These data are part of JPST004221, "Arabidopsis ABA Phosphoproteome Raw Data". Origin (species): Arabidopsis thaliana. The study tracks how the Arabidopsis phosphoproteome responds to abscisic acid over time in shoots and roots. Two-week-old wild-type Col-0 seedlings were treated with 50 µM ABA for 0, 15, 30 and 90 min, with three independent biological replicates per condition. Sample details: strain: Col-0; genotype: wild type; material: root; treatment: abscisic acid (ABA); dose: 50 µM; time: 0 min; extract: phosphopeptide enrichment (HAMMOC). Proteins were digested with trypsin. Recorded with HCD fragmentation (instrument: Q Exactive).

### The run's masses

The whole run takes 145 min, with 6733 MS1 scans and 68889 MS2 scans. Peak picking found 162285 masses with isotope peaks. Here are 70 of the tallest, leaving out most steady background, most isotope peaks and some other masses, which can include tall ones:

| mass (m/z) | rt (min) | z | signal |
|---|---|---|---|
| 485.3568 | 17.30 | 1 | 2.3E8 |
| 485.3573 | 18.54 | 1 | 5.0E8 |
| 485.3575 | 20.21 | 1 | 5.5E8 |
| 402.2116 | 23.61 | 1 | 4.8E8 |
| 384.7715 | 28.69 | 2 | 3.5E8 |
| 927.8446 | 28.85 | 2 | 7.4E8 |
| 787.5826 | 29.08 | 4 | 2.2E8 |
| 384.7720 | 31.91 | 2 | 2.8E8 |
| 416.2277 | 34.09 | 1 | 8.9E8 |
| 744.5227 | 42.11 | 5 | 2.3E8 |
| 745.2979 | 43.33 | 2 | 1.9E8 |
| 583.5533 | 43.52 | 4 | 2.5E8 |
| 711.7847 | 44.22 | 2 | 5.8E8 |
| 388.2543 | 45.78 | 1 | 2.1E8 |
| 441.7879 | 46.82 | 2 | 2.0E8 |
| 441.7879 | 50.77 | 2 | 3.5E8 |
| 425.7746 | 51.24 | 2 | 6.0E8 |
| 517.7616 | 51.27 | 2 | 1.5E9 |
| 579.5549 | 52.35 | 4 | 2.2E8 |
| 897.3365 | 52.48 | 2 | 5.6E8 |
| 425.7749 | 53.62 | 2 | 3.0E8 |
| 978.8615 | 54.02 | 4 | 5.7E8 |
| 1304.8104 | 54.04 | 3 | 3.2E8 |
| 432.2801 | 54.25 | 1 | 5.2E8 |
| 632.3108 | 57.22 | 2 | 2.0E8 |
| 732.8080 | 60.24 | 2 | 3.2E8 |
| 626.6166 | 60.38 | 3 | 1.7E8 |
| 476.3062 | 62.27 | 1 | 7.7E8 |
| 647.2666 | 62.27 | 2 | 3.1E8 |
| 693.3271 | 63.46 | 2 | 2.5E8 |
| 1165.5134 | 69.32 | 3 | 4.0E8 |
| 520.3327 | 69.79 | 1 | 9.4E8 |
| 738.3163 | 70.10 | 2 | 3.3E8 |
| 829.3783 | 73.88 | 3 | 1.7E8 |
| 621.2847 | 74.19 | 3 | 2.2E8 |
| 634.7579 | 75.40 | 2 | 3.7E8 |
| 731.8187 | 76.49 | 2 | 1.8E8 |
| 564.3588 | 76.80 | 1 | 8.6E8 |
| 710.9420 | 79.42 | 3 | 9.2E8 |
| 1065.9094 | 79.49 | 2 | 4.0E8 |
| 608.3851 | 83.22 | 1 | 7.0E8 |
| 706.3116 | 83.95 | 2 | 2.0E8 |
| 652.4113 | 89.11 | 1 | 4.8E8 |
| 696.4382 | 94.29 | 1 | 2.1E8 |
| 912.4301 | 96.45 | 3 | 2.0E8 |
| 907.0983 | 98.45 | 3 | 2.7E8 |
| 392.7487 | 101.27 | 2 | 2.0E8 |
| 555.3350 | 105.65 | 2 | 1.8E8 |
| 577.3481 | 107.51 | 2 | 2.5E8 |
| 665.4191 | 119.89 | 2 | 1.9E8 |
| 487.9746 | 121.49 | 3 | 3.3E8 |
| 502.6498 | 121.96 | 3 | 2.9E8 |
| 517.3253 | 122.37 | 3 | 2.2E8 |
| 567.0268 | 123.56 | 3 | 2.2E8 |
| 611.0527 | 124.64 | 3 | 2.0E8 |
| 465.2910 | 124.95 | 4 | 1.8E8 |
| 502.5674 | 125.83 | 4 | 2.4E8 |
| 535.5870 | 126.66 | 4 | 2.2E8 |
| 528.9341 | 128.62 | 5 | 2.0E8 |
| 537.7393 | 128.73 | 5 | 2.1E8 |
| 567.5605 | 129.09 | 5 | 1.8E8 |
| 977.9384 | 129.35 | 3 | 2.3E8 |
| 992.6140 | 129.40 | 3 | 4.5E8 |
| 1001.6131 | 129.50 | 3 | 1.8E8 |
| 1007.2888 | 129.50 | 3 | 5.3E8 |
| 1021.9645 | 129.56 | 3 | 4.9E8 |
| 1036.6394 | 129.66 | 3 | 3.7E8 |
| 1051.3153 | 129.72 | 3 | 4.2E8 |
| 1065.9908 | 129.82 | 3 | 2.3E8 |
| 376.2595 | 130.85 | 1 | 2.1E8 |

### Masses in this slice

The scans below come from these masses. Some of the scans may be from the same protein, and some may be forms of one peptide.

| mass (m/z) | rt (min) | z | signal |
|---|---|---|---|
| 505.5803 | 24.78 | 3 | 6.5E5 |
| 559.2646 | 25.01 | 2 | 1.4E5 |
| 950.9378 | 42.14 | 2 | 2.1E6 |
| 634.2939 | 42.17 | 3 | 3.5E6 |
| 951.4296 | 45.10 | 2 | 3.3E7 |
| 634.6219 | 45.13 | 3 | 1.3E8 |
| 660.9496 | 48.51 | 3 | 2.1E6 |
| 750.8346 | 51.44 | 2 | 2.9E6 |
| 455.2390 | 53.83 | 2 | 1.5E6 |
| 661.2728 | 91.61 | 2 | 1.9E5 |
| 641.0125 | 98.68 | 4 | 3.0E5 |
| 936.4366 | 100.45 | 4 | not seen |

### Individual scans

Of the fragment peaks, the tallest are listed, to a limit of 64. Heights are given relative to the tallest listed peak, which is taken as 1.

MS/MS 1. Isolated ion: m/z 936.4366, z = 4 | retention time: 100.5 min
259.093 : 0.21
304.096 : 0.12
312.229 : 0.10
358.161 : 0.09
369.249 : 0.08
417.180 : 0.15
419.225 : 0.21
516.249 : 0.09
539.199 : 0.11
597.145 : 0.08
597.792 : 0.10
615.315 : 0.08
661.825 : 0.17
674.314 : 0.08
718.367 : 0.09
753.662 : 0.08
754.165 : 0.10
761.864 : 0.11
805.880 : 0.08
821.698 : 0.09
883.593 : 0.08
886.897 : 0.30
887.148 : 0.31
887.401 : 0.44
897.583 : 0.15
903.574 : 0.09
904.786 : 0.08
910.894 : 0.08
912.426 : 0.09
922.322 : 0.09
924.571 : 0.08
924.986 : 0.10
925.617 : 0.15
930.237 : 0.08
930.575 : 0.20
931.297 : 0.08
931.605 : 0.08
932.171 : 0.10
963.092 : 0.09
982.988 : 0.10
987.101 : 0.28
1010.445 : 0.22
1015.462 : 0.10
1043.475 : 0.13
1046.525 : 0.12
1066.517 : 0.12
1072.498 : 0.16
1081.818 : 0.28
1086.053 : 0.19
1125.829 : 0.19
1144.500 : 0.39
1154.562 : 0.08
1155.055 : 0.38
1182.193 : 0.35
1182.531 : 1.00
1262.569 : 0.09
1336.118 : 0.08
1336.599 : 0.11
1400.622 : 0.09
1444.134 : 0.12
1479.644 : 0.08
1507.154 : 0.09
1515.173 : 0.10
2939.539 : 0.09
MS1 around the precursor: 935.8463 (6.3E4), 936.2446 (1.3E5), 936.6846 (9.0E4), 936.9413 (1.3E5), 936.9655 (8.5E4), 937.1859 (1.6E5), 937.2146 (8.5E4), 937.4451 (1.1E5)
Fragment ions: 419.225 [y4], 761.864 [y13 2+], 1015.462 [y17 2+], 1262.569 [y21 2+], 1336.118 [y22 2+ +F], 1400.622 [y23 2+ +E], 1444.134 [y24 2+ +S], 963.092 [y24 3+], 1479.644 [y25 2+ +A], 1515.173 [y26 2+ +A], 1010.445 [y26 3+], 1043.475 [y27 3+ +V], 1081.818 [y28 3+ +D], 1144.500 [y30 3+ +GM], 1182.193 [y31 3+ +I], 886.897 [y31 4+], 312.229 [b3 +VVI], 369.249 [b4 +G], 615.315 [b6 +MD], 516.249 [y5-H2O], 912.426 [b17-H2O 2+], 932.171 [prec-NH3 4+], 304.096 [internal GMD], 417.180 [internal IGMD], 887.148 [y31 4+ isotope], 887.401 [y31 4+ 2nd isotope], 1182.531 [y31 3+ isotope]
Sequences that fit:
  VVIGMDVAASEFYSEDKTYDLNFKEENNN(deam)GSQK | low
  VVIGMDVAASEFYSEDKTYDLN(deam)FKEENNNGSQK | very low
  VVIGMDVAASEFYSEDKTYDLNFKEENN(deam)NGSQK | very low
  VVIGMDVAASEFYSEDKTYDLNFKEEN(deam)NNGSQK | very low

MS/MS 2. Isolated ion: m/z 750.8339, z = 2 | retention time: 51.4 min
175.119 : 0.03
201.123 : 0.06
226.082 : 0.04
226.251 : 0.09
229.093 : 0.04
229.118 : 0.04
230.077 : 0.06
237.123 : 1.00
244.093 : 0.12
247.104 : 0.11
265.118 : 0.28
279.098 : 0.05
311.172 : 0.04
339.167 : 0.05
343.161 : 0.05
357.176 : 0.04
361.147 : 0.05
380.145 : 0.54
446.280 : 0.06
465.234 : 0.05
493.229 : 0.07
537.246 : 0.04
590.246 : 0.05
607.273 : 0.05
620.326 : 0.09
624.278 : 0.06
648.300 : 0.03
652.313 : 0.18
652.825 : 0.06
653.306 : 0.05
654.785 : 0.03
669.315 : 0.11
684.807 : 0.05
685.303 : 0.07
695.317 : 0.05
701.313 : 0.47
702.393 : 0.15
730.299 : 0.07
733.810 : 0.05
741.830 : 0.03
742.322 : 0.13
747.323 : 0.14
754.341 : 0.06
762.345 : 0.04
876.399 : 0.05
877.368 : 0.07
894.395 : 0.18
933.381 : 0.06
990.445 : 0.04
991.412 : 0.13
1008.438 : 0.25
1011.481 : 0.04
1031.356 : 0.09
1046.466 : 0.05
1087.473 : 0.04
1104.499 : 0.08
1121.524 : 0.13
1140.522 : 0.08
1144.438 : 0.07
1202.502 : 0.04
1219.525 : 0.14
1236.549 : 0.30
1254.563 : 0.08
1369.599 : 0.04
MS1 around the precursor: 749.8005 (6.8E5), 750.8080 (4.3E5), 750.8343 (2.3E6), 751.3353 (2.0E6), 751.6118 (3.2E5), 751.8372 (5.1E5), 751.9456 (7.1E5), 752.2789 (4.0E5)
Fragment ions: 247.104 [y2 +NN], 361.147 [y3 +N], 747.323 [y6 +KEE], 894.395 [y7 +F], 1008.438 [y8 +N], 1121.524 [y9 +L], 1236.549 [y10 +D], 265.118 [b2 +TY], 380.145 [b3 +D], 493.229 [b4 +L], 607.273 [b5 +N], 754.341 [b6 +F], 1011.481 [b8 +KE], 1140.522 [b9 +E], 1254.563 [b10 +N], 684.807 [b11 2+ +N], 229.093 [y2-H2O], 230.077 [y2-NH3], 730.299 [y6-NH3], 877.368 [y7-NH3], 991.412 [y8-NH3], 1104.499 [y9-NH3], 1219.525 [y10-NH3], 590.246 [b5-NH3], 237.123 [a2], 465.234 [a4], 741.830 [prec-H2O 2+], 742.322 [prec-NH3 2+], 201.123 [internal DL-CO], 226.082 [internal EN-H2O], 229.118 [internal DL], 244.093 [internal EN], 279.098 [internal YD], 343.161 [internal DLN]
Sequences that fit:
  TYDLNFKEENNN | high

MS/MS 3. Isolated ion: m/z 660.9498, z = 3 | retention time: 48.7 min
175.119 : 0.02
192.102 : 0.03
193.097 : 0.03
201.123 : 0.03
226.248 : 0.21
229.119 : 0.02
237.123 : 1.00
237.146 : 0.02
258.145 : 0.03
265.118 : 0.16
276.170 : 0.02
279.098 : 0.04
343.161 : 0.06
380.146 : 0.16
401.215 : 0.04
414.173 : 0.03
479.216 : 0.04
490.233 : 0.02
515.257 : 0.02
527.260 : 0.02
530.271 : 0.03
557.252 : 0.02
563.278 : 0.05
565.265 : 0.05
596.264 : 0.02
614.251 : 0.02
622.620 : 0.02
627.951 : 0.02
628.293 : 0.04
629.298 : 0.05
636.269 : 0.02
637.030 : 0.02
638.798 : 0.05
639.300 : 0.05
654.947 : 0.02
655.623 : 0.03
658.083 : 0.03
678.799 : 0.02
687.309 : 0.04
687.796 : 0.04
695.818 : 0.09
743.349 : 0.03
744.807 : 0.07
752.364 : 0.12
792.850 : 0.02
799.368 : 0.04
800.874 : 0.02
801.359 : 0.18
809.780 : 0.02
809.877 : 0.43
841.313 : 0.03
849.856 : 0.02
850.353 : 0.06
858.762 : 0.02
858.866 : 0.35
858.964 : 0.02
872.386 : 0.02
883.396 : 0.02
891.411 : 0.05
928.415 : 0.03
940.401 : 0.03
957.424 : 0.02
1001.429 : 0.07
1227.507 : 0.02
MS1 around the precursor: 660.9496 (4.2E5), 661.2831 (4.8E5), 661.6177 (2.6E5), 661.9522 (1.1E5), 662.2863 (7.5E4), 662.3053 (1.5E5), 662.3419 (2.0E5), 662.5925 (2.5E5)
Against scan 2, this peptide measures about 480.17 Da heavier. Recurring here: that scan's b2 and b3. Shifted by that mass: scan 2's y3 to 841.313 (y7 here), y6 to 1227.507 (y10 here).
Fragment ions: 841.313 [y7], 1227.507 [y10 +KEE], 614.251 [y10 2+], 687.796 [y11 2+ +F], 744.807 [y12 2+ +N], 801.359 [y13 2+ +L], 858.866 [y14 2+ +D], 940.401 [y15 2+ +Y], 265.118 [b2 +TY], 380.146 [b3 +D], 258.145 [y2-NH3], 401.215 [y4-H3PO4], 515.257 [y5-H3PO4], 629.298 [y6-H3PO4], 743.349 [y7-H3PO4], 872.386 [y8-H3PO4], 1001.429 [y9-H3PO4], 565.265 [y10-H3PO4 2+], 638.798 [y11-H3PO4 2+], 695.818 [y12-H3PO4 2+], 752.364 [y13-H3PO4 2+], 792.850 [y13-NH3 2+], 809.877 [y14-H3PO4 2+], 849.856 [y14-H2O 2+], 850.353 [y14-NH3 2+], 891.411 [y15-H3PO4 2+], 237.123 [a2], 628.293 [prec-H3PO4 3+], 654.947 [prec-H2O 3+], 201.123 [internal DL-CO], 229.119 [internal DL], 276.170 [internal FK], 279.098 [internal YD], 343.161 [internal DLN], 490.233 [internal DLNF], 639.300 [y11-H3PO4 2+ isotope]
Sequences that fit:
  TYDLNFKEENNNGS(ph)QK | high

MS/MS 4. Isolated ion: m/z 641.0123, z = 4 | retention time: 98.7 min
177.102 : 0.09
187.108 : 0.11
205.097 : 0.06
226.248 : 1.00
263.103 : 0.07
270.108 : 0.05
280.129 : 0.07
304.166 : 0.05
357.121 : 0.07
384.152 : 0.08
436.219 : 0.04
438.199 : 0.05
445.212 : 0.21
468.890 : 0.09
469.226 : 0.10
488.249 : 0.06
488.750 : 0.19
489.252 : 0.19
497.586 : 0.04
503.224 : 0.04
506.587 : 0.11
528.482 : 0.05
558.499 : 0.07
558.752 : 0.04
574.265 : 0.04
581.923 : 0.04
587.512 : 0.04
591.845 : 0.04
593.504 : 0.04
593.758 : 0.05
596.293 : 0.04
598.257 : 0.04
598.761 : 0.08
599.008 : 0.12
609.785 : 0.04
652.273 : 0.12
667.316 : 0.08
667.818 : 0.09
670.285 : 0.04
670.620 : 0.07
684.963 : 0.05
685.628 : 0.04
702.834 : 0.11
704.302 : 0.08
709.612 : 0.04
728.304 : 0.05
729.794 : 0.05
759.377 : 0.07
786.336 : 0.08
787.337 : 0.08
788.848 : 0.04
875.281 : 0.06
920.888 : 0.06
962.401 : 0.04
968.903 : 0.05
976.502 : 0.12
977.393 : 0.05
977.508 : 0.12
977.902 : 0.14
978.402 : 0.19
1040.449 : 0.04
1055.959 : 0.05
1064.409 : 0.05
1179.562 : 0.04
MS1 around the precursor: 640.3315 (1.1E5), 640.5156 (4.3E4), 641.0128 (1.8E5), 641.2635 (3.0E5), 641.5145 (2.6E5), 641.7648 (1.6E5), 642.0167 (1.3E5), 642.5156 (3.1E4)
Fragment ions: no ion series assigned
Sequences that fit: no peptide assigned

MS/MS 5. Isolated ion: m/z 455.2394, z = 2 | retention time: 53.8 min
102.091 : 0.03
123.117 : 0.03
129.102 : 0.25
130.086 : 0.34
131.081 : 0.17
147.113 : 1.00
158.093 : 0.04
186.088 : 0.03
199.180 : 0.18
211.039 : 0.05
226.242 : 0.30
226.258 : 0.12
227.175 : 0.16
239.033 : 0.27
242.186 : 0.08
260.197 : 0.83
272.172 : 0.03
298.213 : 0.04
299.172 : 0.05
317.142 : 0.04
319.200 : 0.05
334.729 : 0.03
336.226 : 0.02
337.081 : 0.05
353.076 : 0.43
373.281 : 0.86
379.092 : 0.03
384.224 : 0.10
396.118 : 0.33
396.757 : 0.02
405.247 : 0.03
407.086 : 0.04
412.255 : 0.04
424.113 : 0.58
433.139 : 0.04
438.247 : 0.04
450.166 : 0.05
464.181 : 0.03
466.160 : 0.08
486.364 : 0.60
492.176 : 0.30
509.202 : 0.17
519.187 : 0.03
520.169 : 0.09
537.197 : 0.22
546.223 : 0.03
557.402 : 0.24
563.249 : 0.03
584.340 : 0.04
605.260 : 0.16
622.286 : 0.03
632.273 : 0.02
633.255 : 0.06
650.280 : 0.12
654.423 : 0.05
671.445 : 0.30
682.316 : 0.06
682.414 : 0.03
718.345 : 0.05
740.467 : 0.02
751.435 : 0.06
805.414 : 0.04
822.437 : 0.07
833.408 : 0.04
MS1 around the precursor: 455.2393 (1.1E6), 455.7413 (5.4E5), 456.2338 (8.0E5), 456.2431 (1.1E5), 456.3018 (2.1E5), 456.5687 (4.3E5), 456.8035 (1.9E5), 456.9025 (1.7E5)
Fragment ions: 147.113 [y1 +K], 260.197 [y2 +L], 373.281 [y3 +L], 486.364 [y4 +L], 557.402 [y5 +A], 671.445 [y6 +N], 336.226 [y6 2+], 822.437 [y7 +C(triox)], 239.033 [b2 +SC(triox)], 353.076 [b3 +N], 424.113 [b4 +A], 537.197 [b5 +L], 650.280 [b6 +L], 129.102 [y1-H2O], 130.086 [y1-NH3], 242.186 [y2-H2O], 654.423 [y6-NH3], 805.414 [y7-NH3], 407.086 [b4-NH3], 519.187 [b5-H2O], 520.169 [b5-NH3], 632.273 [b6-H2O], 633.255 [b6-NH3], 211.039 [a2], 396.118 [a4], 509.202 [a5], 622.286 [a6], 158.093 [internal NA-CO], 186.088 [internal NA], 199.180 [internal LL-CO], 227.175 [internal LL], 298.213 [internal ALL], 299.172 [internal NAL], 337.081 [internal C(triox)NA], 412.255 [internal NALL], 450.166 [internal C(triox)NAL]
Sequences that fit:
  SC(triox)NALLLK | fairly high

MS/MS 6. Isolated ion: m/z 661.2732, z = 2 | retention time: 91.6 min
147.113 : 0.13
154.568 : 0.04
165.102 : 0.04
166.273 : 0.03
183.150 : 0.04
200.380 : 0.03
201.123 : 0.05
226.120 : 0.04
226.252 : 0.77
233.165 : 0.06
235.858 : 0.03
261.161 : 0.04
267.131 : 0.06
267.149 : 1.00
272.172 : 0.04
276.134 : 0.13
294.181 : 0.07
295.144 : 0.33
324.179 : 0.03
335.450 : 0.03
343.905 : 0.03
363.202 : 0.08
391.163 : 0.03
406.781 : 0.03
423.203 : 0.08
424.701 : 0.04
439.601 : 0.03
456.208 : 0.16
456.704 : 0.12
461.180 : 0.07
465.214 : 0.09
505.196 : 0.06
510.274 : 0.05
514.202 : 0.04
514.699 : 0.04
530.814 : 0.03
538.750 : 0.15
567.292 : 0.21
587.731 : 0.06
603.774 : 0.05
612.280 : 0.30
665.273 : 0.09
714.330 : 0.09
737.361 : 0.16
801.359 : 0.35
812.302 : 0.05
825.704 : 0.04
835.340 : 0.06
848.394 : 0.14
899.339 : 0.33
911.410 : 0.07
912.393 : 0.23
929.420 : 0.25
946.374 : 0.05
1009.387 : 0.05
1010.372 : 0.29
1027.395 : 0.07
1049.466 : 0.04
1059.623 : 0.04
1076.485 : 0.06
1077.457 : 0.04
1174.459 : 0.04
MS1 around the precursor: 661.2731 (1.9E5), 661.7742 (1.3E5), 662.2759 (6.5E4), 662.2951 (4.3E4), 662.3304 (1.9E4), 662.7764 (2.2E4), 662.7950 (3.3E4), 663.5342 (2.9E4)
Fragment ions: 147.113 [y1 +K], 294.181 [y2 +F], 461.180 [y3 +S(ph)], 665.273 [y5 +GF], 812.302 [y6 +M(ox)], 899.339 [y7 +S], 1027.395 [y8 +Q], 514.202 [y8 2+], 1174.459 [y9 +F], 587.731 [y9 2+], 295.144 [b2 +FF], 423.203 [b3 +Q], 363.202 [y3-H3PO4], 510.274 [y4-H3PO4], 567.292 [y5-H3PO4], 714.330 [y6-H3PO4], 801.359 [y7-H3PO4], 835.340 [y7-CH4SO], 929.420 [y8-H3PO4], 1009.387 [y8-H2O], 1010.372 [y8-NH3], 465.214 [y8-H3PO4 2+], 505.196 [y8-H2O 2+], 1076.485 [y9-H3PO4], 538.750 [y9-H3PO4 2+], 1077.457 [b9-H3PO4], 267.149 [a2], 612.280 [prec-H3PO4 2+], 276.134 [internal FQ], 514.699 [y8 2+ isotope]
Sequences that fit:
  FFQSM(ox)GFS(ph)FK | high

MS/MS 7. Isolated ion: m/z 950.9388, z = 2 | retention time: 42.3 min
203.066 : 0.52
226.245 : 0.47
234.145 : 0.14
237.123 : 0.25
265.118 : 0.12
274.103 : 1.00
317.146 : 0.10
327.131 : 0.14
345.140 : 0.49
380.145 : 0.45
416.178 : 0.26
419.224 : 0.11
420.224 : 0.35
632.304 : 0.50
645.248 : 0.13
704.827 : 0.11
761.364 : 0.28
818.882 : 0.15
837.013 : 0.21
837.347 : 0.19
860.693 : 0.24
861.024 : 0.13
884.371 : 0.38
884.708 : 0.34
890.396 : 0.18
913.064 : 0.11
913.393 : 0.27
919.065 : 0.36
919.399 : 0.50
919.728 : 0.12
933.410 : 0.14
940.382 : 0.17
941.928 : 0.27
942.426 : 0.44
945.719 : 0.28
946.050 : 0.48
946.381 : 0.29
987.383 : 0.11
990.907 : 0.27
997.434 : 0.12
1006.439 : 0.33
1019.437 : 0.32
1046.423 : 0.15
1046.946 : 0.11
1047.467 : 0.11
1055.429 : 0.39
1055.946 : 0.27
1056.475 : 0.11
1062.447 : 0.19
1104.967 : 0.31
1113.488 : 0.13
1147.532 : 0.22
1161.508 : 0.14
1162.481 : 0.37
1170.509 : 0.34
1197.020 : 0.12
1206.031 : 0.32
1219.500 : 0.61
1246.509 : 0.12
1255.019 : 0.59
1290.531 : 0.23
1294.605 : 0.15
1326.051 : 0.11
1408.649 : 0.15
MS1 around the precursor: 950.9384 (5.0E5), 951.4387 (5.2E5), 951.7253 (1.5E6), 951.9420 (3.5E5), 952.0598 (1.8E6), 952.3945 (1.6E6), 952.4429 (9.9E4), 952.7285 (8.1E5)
Against scan 3, this peptide measures about 79.96 Da lighter. Recurring here: that scan's b2 and b3. Moved by the same mass, divided by the ion's charge: that scan's y10 to 1147.532, y12 2+ to 704.827, y14 2+ to 818.882.
Fragment ions: 419.224 [y4], 890.396 [y8], 1019.437 [y9 +E], 1147.532 [y10 +K], 1294.605 [y11 +F], 1408.649 [y12 +N], 704.827 [y12 2+], 818.882 [y14 2+ +DL], 265.118 [b2 +TY], 380.145 [b3 +D], 237.123 [a2], 941.928 [prec-H2O 2+], 942.426 [prec-NH3 2+]
Sequences that fit:
  TYDLNFKEENNNGSQK | high

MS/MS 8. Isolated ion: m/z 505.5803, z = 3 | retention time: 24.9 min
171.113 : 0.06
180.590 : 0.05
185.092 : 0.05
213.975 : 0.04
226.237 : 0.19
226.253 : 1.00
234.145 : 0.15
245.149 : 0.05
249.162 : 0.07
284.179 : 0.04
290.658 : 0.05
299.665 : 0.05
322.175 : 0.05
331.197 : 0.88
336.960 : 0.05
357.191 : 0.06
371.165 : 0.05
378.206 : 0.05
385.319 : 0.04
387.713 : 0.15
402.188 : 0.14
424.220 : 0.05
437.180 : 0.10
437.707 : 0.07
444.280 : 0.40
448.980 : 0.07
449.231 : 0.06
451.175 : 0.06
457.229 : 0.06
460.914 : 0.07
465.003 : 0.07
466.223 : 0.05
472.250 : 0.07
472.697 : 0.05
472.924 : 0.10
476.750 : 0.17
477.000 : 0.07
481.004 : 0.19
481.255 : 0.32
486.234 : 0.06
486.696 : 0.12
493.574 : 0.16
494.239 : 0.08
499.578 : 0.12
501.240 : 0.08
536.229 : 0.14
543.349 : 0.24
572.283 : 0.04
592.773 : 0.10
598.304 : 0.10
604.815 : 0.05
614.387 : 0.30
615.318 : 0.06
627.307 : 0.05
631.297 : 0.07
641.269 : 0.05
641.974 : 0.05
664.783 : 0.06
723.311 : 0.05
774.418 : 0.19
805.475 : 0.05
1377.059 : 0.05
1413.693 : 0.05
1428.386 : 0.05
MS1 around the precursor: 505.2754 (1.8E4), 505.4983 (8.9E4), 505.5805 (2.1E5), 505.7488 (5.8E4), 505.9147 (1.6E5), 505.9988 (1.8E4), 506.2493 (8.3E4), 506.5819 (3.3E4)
Fragment ions: 234.145 [y2 +SK], 331.197 [y3 +P], 444.280 [y4 +L], 543.349 [y5 +V], 614.387 [y6 +A], 774.418 [y7 +C(cam)], 387.713 [y7 2+], 371.165 [b6 2+], 451.175 [b7 2+ +C(cam)], 486.696 [b8 2+ +A], 536.229 [b9 2+ +V], 592.773 [b10 2+ +L], 723.311 [b6-H2O], 322.175 [b6-H3PO4 2+], 402.188 [b7-H3PO4 2+], 437.707 [b8-H3PO4 2+], 472.924 [prec-H3PO4 3+], 499.578 [prec-H2O 3+], 171.113 [internal AV], 185.092 [internal PS]
Sequences that fit:
  KKS(ph)ESTC(cam)AVLPSK | medium
  KKSES(ph)TC(cam)AVLPSK | very low

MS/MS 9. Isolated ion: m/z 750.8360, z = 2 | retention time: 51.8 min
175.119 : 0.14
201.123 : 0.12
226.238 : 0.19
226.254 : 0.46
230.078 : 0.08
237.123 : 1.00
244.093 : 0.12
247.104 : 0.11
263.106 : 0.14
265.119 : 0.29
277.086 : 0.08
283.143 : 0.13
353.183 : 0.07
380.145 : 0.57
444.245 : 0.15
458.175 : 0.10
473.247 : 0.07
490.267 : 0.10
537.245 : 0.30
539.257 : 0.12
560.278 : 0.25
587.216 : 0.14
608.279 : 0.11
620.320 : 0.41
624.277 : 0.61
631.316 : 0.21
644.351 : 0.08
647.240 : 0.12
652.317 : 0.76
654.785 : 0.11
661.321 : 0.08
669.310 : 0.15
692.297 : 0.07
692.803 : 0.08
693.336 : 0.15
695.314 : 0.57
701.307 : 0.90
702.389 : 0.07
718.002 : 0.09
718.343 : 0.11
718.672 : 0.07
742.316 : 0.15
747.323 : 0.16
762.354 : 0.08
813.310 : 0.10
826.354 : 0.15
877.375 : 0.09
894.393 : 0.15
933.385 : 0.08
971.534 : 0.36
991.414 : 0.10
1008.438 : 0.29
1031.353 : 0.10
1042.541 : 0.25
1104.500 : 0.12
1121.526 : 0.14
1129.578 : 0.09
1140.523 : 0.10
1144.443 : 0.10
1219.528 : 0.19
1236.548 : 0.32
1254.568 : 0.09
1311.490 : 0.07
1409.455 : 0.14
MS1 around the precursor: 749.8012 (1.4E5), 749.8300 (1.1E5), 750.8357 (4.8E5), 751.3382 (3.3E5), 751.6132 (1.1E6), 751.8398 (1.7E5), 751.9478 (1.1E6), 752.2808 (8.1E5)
Same precursor as scan 2 and at about the same time. Shared peaks include that scan's b9, b10, y2, y6, y7, y8, y9 and y10.
Fragment ions: 247.104 [y2 +NN], 747.323 [y6], 894.393 [y7 +F], 1008.438 [y8 +N], 1121.526 [y9 +L], 1236.548 [y10 +D], 265.119 [b2 +TY], 380.145 [b3 +D], 1140.523 [b9], 1254.568 [b10 +N], 230.078 [y2-NH3], 877.375 [y7-NH3], 991.414 [y8-NH3], 1104.500 [y9-NH3], 1219.528 [y10-NH3], 237.123 [a2], 742.316 [prec-NH3 2+]
Sequences that fit:
  TYDLNFKEENNN | high

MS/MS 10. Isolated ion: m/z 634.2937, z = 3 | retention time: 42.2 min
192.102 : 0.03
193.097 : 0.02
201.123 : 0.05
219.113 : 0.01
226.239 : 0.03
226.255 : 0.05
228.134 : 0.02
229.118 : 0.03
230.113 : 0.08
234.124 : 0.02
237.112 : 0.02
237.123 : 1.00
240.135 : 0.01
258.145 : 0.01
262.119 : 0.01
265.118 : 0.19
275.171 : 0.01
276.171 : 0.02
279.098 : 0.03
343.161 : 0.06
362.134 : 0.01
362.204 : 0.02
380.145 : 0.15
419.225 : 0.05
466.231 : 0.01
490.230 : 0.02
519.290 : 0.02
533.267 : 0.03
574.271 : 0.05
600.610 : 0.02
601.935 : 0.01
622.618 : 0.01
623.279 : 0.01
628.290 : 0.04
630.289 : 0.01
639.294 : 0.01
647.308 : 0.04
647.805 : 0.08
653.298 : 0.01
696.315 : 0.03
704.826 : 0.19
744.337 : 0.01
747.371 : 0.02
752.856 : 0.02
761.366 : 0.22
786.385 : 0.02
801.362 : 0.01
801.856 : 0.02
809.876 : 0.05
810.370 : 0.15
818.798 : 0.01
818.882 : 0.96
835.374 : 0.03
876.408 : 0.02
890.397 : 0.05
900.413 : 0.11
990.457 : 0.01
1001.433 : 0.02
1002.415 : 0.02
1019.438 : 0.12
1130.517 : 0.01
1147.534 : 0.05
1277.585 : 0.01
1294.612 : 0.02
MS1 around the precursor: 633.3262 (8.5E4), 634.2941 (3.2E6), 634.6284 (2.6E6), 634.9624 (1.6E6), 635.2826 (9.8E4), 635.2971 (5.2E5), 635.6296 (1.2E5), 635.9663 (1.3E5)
The same neutral mass as scan 7, at another charge and at about the same time. The peaks in common include scan 7's b3, y4, y8, y9, y10, y11, y12 2+ and y14 2+.
Fragment ions: 275.171 [y2 +QK], 362.204 [y3 +S], 419.225 [y4 +G], 533.267 [y5 +N], 647.308 [y6 +N], 890.397 [y8 +EN], 1019.438 [y9 +E], 1147.534 [y10 +K], 574.271 [y10 2+], 1294.612 [y11 +F], 647.805 [y11 2+], 704.826 [y12 2+ +N], 818.882 [y14 2+ +DL], 900.413 [y15 2+ +Y], 600.610 [y15 3+], 265.118 [b2 +TY], 380.145 [b3 +D], 258.145 [y2-NH3], 630.289 [y6-NH3], 1001.433 [y9-H2O], 1002.415 [y9-NH3], 1130.517 [y10-NH3], 1277.585 [y11-NH3], 639.294 [y11-NH3 2+], 696.315 [y12-NH3 2+], 752.856 [y13-NH3 2+], 809.876 [y14-H2O 2+], 810.370 [y14-NH3 2+], 362.134 [b3-H2O], 237.123 [a2], 628.290 [prec-H2O 3+], 201.123 [internal DL-CO], 228.134 [internal LN], 229.118 [internal DL], 234.124 [internal NF-CO], 262.119 [internal NF], 276.171 [internal FK], 279.098 [internal YD], 343.161 [internal DLN], 490.230 [internal DLNF]
Sequences that fit:
  TYDLNFKEENNNGSQK | high

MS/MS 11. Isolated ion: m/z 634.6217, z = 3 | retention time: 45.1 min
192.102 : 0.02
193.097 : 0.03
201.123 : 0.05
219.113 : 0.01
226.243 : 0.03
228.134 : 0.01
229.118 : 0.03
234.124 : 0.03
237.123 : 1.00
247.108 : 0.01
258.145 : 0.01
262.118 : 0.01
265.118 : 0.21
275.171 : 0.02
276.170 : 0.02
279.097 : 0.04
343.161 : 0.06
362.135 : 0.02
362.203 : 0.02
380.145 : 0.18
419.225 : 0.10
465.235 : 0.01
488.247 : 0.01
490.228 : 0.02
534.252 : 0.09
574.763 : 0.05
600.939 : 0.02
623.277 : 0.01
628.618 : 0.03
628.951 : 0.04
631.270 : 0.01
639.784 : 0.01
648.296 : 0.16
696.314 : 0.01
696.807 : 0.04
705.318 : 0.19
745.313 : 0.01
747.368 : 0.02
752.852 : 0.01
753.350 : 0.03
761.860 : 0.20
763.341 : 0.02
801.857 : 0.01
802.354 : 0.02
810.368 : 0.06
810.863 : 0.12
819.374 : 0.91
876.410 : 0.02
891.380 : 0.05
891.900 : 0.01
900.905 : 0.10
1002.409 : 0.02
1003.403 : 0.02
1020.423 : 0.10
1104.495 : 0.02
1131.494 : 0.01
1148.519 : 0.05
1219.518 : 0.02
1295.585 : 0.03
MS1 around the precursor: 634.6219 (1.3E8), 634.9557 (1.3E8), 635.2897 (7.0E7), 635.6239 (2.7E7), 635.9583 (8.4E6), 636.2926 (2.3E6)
Relative to scan 7, this peptide measures about 0.98 Da heavier. Recurring here: that scan's b2, b3 and y4. Shifted by that mass, divided by the ion's charge: that scan's y8 to 891.380, y9 to 1020.423, y10 to 1148.519, y11 to 1295.585, y12 2+ to 705.318.
Fragment ions: 275.171 [y2 +QK], 362.203 [y3 +S], 419.225 [y4 +G], 534.252 [y5 +N(deam)], 648.296 [y6 +N], 891.380 [y8 +EN], 1020.423 [y9 +E], 1148.519 [y10 +K], 574.763 [y10 2+], 1295.585 [y11 +F], 705.318 [y12 2+ +N], 761.860 [y13 2+ +L], 819.374 [y14 2+ +D], 900.905 [y15 2+ +Y], 600.939 [y15 3+], 265.118 [b2 +TY], 380.145 [b3 +D], 258.145 [y2-NH3], 631.270 [y6-NH3], 745.313 [y7-NH3], 1002.409 [y9-H2O], 1003.403 [y9-NH3], 1131.494 [y10-NH3], 639.784 [y11-NH3 2+], 696.314 [y12-H2O 2+], 696.807 [y12-NH3 2+], 752.852 [y13-H2O 2+], 753.350 [y13-NH3 2+], 810.368 [y14-H2O 2+], 810.863 [y14-NH3 2+], 891.900 [y15-H2O 2+], 247.108 [b2-H2O], 362.135 [b3-H2O], 237.123 [a2], 628.618 [prec-H2O 3+], 628.951 [prec-NH3 3+], 201.123 [internal DL-CO], 228.134 [internal LN], 229.118 [internal DL], 234.124 [internal NF-CO], 262.118 [internal NF], 276.170 [internal FK], 279.097 [internal YD], 343.161 [internal DLN], 490.228 [internal DLNF]
Sequences that fit:
  TYDLNFKEENNN(deam)GSQK | high

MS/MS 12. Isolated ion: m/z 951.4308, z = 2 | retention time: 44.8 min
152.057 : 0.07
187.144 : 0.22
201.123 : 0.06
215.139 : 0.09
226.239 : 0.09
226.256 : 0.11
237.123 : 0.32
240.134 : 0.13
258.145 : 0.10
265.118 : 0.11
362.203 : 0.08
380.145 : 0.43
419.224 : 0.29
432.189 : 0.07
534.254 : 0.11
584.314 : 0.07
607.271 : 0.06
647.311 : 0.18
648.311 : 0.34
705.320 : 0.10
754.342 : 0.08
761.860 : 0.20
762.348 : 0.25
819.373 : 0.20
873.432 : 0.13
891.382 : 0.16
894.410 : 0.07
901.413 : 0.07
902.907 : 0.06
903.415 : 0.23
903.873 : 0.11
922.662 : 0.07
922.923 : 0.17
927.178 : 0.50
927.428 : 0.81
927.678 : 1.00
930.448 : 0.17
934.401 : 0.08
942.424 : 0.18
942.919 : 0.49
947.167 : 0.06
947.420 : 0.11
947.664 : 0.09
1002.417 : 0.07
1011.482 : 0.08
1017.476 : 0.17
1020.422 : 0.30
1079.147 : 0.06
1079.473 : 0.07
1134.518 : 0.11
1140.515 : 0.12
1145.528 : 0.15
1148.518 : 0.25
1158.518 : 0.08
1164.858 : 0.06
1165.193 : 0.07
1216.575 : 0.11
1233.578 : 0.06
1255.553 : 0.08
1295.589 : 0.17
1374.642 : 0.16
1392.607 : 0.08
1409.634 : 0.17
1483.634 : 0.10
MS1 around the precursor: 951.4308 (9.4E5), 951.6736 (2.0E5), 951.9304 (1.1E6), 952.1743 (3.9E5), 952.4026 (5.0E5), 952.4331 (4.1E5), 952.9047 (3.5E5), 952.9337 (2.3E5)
Same neutral mass as scan 11, at another charge and at about the same time. A modification may sit on another residue here, which would move the fragments between the two sites. Shared peaks include that scan's y4, y8, y9, y10, y11, y12 2+, y13 2+ and y14 2+.
Fragment ions: 362.203 [y3 +SQK], 419.224 [y4 +G], 647.311 [y6 +NN], 891.382 [y8 +EN(deam)], 1020.422 [y9 +E], 1148.518 [y10 +K], 1295.589 [y11 +F], 1409.634 [y12 +N], 705.320 [y12 2+], 761.860 [y13 2+ +L], 819.373 [y14 2+ +D], 265.118 [b2 +TY], 380.145 [b3 +D], 607.271 [b5 +LN], 754.342 [b6 +F], 1011.482 [b8 +KE], 1140.515 [b9 +E], 1255.553 [b10 +N(deam)], 1483.634 [b12 +NN], 258.145 [y2-NH3], 1002.417 [y9-H2O], 1392.607 [y12-NH3], 237.123 [a2], 942.424 [prec-H2O 2+], 942.919 [prec-NH3 2+], 534.254 [internal FKEE]
Sequences that fit:
  TYDLNFKEEN(deam)NNGSQK | medium
  TYDLNFKEENNN(deam)GSQK | very low

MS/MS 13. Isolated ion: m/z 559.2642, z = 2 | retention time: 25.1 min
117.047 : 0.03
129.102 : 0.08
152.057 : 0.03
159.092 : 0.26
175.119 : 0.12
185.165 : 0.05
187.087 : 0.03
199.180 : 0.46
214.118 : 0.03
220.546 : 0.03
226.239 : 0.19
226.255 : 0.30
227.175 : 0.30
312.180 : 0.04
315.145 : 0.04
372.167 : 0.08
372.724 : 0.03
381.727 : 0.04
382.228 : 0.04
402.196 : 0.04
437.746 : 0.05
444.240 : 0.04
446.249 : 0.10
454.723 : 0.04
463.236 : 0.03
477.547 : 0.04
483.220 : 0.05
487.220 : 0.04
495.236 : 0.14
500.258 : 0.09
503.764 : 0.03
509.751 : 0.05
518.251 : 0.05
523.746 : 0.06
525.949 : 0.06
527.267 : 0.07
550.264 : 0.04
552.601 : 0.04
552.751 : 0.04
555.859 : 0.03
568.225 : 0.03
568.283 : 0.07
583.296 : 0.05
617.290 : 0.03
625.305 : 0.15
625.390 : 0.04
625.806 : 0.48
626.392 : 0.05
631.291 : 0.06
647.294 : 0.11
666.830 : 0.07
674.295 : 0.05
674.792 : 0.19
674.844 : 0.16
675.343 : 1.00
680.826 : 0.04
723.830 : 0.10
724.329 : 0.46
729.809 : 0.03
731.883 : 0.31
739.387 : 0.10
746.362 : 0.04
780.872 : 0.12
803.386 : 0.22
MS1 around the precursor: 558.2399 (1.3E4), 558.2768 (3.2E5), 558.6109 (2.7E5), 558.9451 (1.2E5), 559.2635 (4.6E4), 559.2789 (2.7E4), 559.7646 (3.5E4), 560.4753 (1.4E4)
Fragment ions: 175.119 [y1 +R], 312.180 [y2 +H], 500.258 [y4 +TS], 647.294 [y5 +M(ox)], 746.362 [y6 +V], 803.386 [y7 +G], 402.196 [y7 2+], 495.236 [y8 2+ +W], 523.746 [y9 2+ +G], 315.145 [b3 +AGW], 372.167 [b4 +G], 583.296 [y5-CH4SO], 739.387 [y7-CH4SO], 463.236 [y8-CH4SO 2+], 527.267 [prec-CH4SO 2+], 550.264 [prec-H2O 2+], 159.092 [W immonium]
Sequences that fit:
  AGWGVM(ox)TSHR | high

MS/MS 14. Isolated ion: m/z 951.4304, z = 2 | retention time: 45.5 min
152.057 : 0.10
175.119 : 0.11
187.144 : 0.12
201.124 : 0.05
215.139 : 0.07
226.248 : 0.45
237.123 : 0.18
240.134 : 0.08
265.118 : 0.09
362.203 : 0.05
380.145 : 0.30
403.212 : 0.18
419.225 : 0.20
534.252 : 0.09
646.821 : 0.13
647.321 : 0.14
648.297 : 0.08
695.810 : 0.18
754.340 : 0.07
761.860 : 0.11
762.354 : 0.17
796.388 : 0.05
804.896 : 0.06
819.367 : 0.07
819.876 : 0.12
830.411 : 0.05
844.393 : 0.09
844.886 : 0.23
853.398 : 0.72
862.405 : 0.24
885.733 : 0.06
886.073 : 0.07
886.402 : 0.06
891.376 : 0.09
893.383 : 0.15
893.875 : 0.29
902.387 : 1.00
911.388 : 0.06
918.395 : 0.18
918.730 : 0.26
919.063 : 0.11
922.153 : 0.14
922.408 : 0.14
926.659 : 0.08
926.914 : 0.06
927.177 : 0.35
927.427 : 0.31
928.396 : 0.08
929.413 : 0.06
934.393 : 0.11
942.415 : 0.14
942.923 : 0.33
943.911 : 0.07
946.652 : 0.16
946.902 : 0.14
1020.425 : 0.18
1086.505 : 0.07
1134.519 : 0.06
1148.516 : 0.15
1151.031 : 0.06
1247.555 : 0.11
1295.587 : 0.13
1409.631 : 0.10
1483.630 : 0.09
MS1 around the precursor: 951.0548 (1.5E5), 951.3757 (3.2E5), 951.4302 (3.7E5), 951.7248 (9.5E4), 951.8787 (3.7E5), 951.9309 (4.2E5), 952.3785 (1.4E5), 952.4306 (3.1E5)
Same neutral mass as scan 11, at another charge and at about the same time. Shared peaks include that scan's y5, y6, y8, y9, y10, y11, y13 2+ and y14 2+.
Fragment ions: 362.203 [y3 +SQK], 419.225 [y4 +G], 534.252 [y5 +N(deam)], 648.297 [y6 +N], 891.376 [y8 +EN], 1020.425 [y9 +E], 1148.516 [y10 +K], 1295.587 [y11 +F], 1409.631 [y12 +N], 761.860 [y13 2+ +L], 819.367 [y14 2+ +D], 265.118 [b2 +TY], 380.145 [b3 +D], 754.340 [b6 +LNF], 1483.630 [b12], 237.123 [a2], 942.415 [prec-H2O 2+], 942.923 [prec-NH3 2+], 819.876 [y14 2+ isotope]
Sequences that fit:
  TYDLNFKEENNN(deam)GSQK | fairly high

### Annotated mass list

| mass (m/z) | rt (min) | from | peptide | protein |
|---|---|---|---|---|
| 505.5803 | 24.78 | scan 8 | KKS(ph)ESTC(cam)AVLPSK (site uncertain) | Transducin/WD40 repeat-like superfamily protein (A0A5S9YAP5) |
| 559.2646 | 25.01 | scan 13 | AGWGVM(ox)TSHR | ENO2 |
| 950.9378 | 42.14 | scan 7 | TYDLNFKEENNNGSQK | ENO2 |
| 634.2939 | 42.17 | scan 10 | TYDLNFKEENNNGSQK | ENO2 |
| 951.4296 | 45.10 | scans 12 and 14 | TYDLNFKEENNN(deam)GSQK | ENO2 |
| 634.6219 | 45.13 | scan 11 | TYDLNFKEENNN(deam)GSQK | ENO2 |
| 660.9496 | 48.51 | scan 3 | TYDLNFKEENNNGS(ph)QK | ENO2 |
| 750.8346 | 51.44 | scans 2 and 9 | TYDLNFKEENNN | ENO2 |
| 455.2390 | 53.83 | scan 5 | SC(triox)NALLLK | ENO2 (or a close relative) |
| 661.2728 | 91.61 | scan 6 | FFQSM(ox)GFS(ph)FK | Transducin/WD40 repeat-like superfamily protein (A0A5S9YAP5) |
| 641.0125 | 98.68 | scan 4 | unknown | - |
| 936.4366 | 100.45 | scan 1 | VVIGMDVAASEFYSEDKTYDLNFKEENNN(deam)GSQK (site uncertain) | ENO2 |

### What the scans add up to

- Scans 1, 2, 3, 5, 7, 9, 10, 11, 12, 13 and 14: 5 peptides of Bifunctional enolase 2/transcriptional activator (ENO2, P25696). These scans cover residues 245-277, 345-352 and 372-381 of its 444 residues. 1 of the peptides could also come from a close relative.
- Scans 6 and 8: 2 peptides of Transducin/WD40 repeat-like superfamily protein (At5g42010, A0A5S9YAP5). These scans cover residues 58-67 and 335-347 of its 709 residues.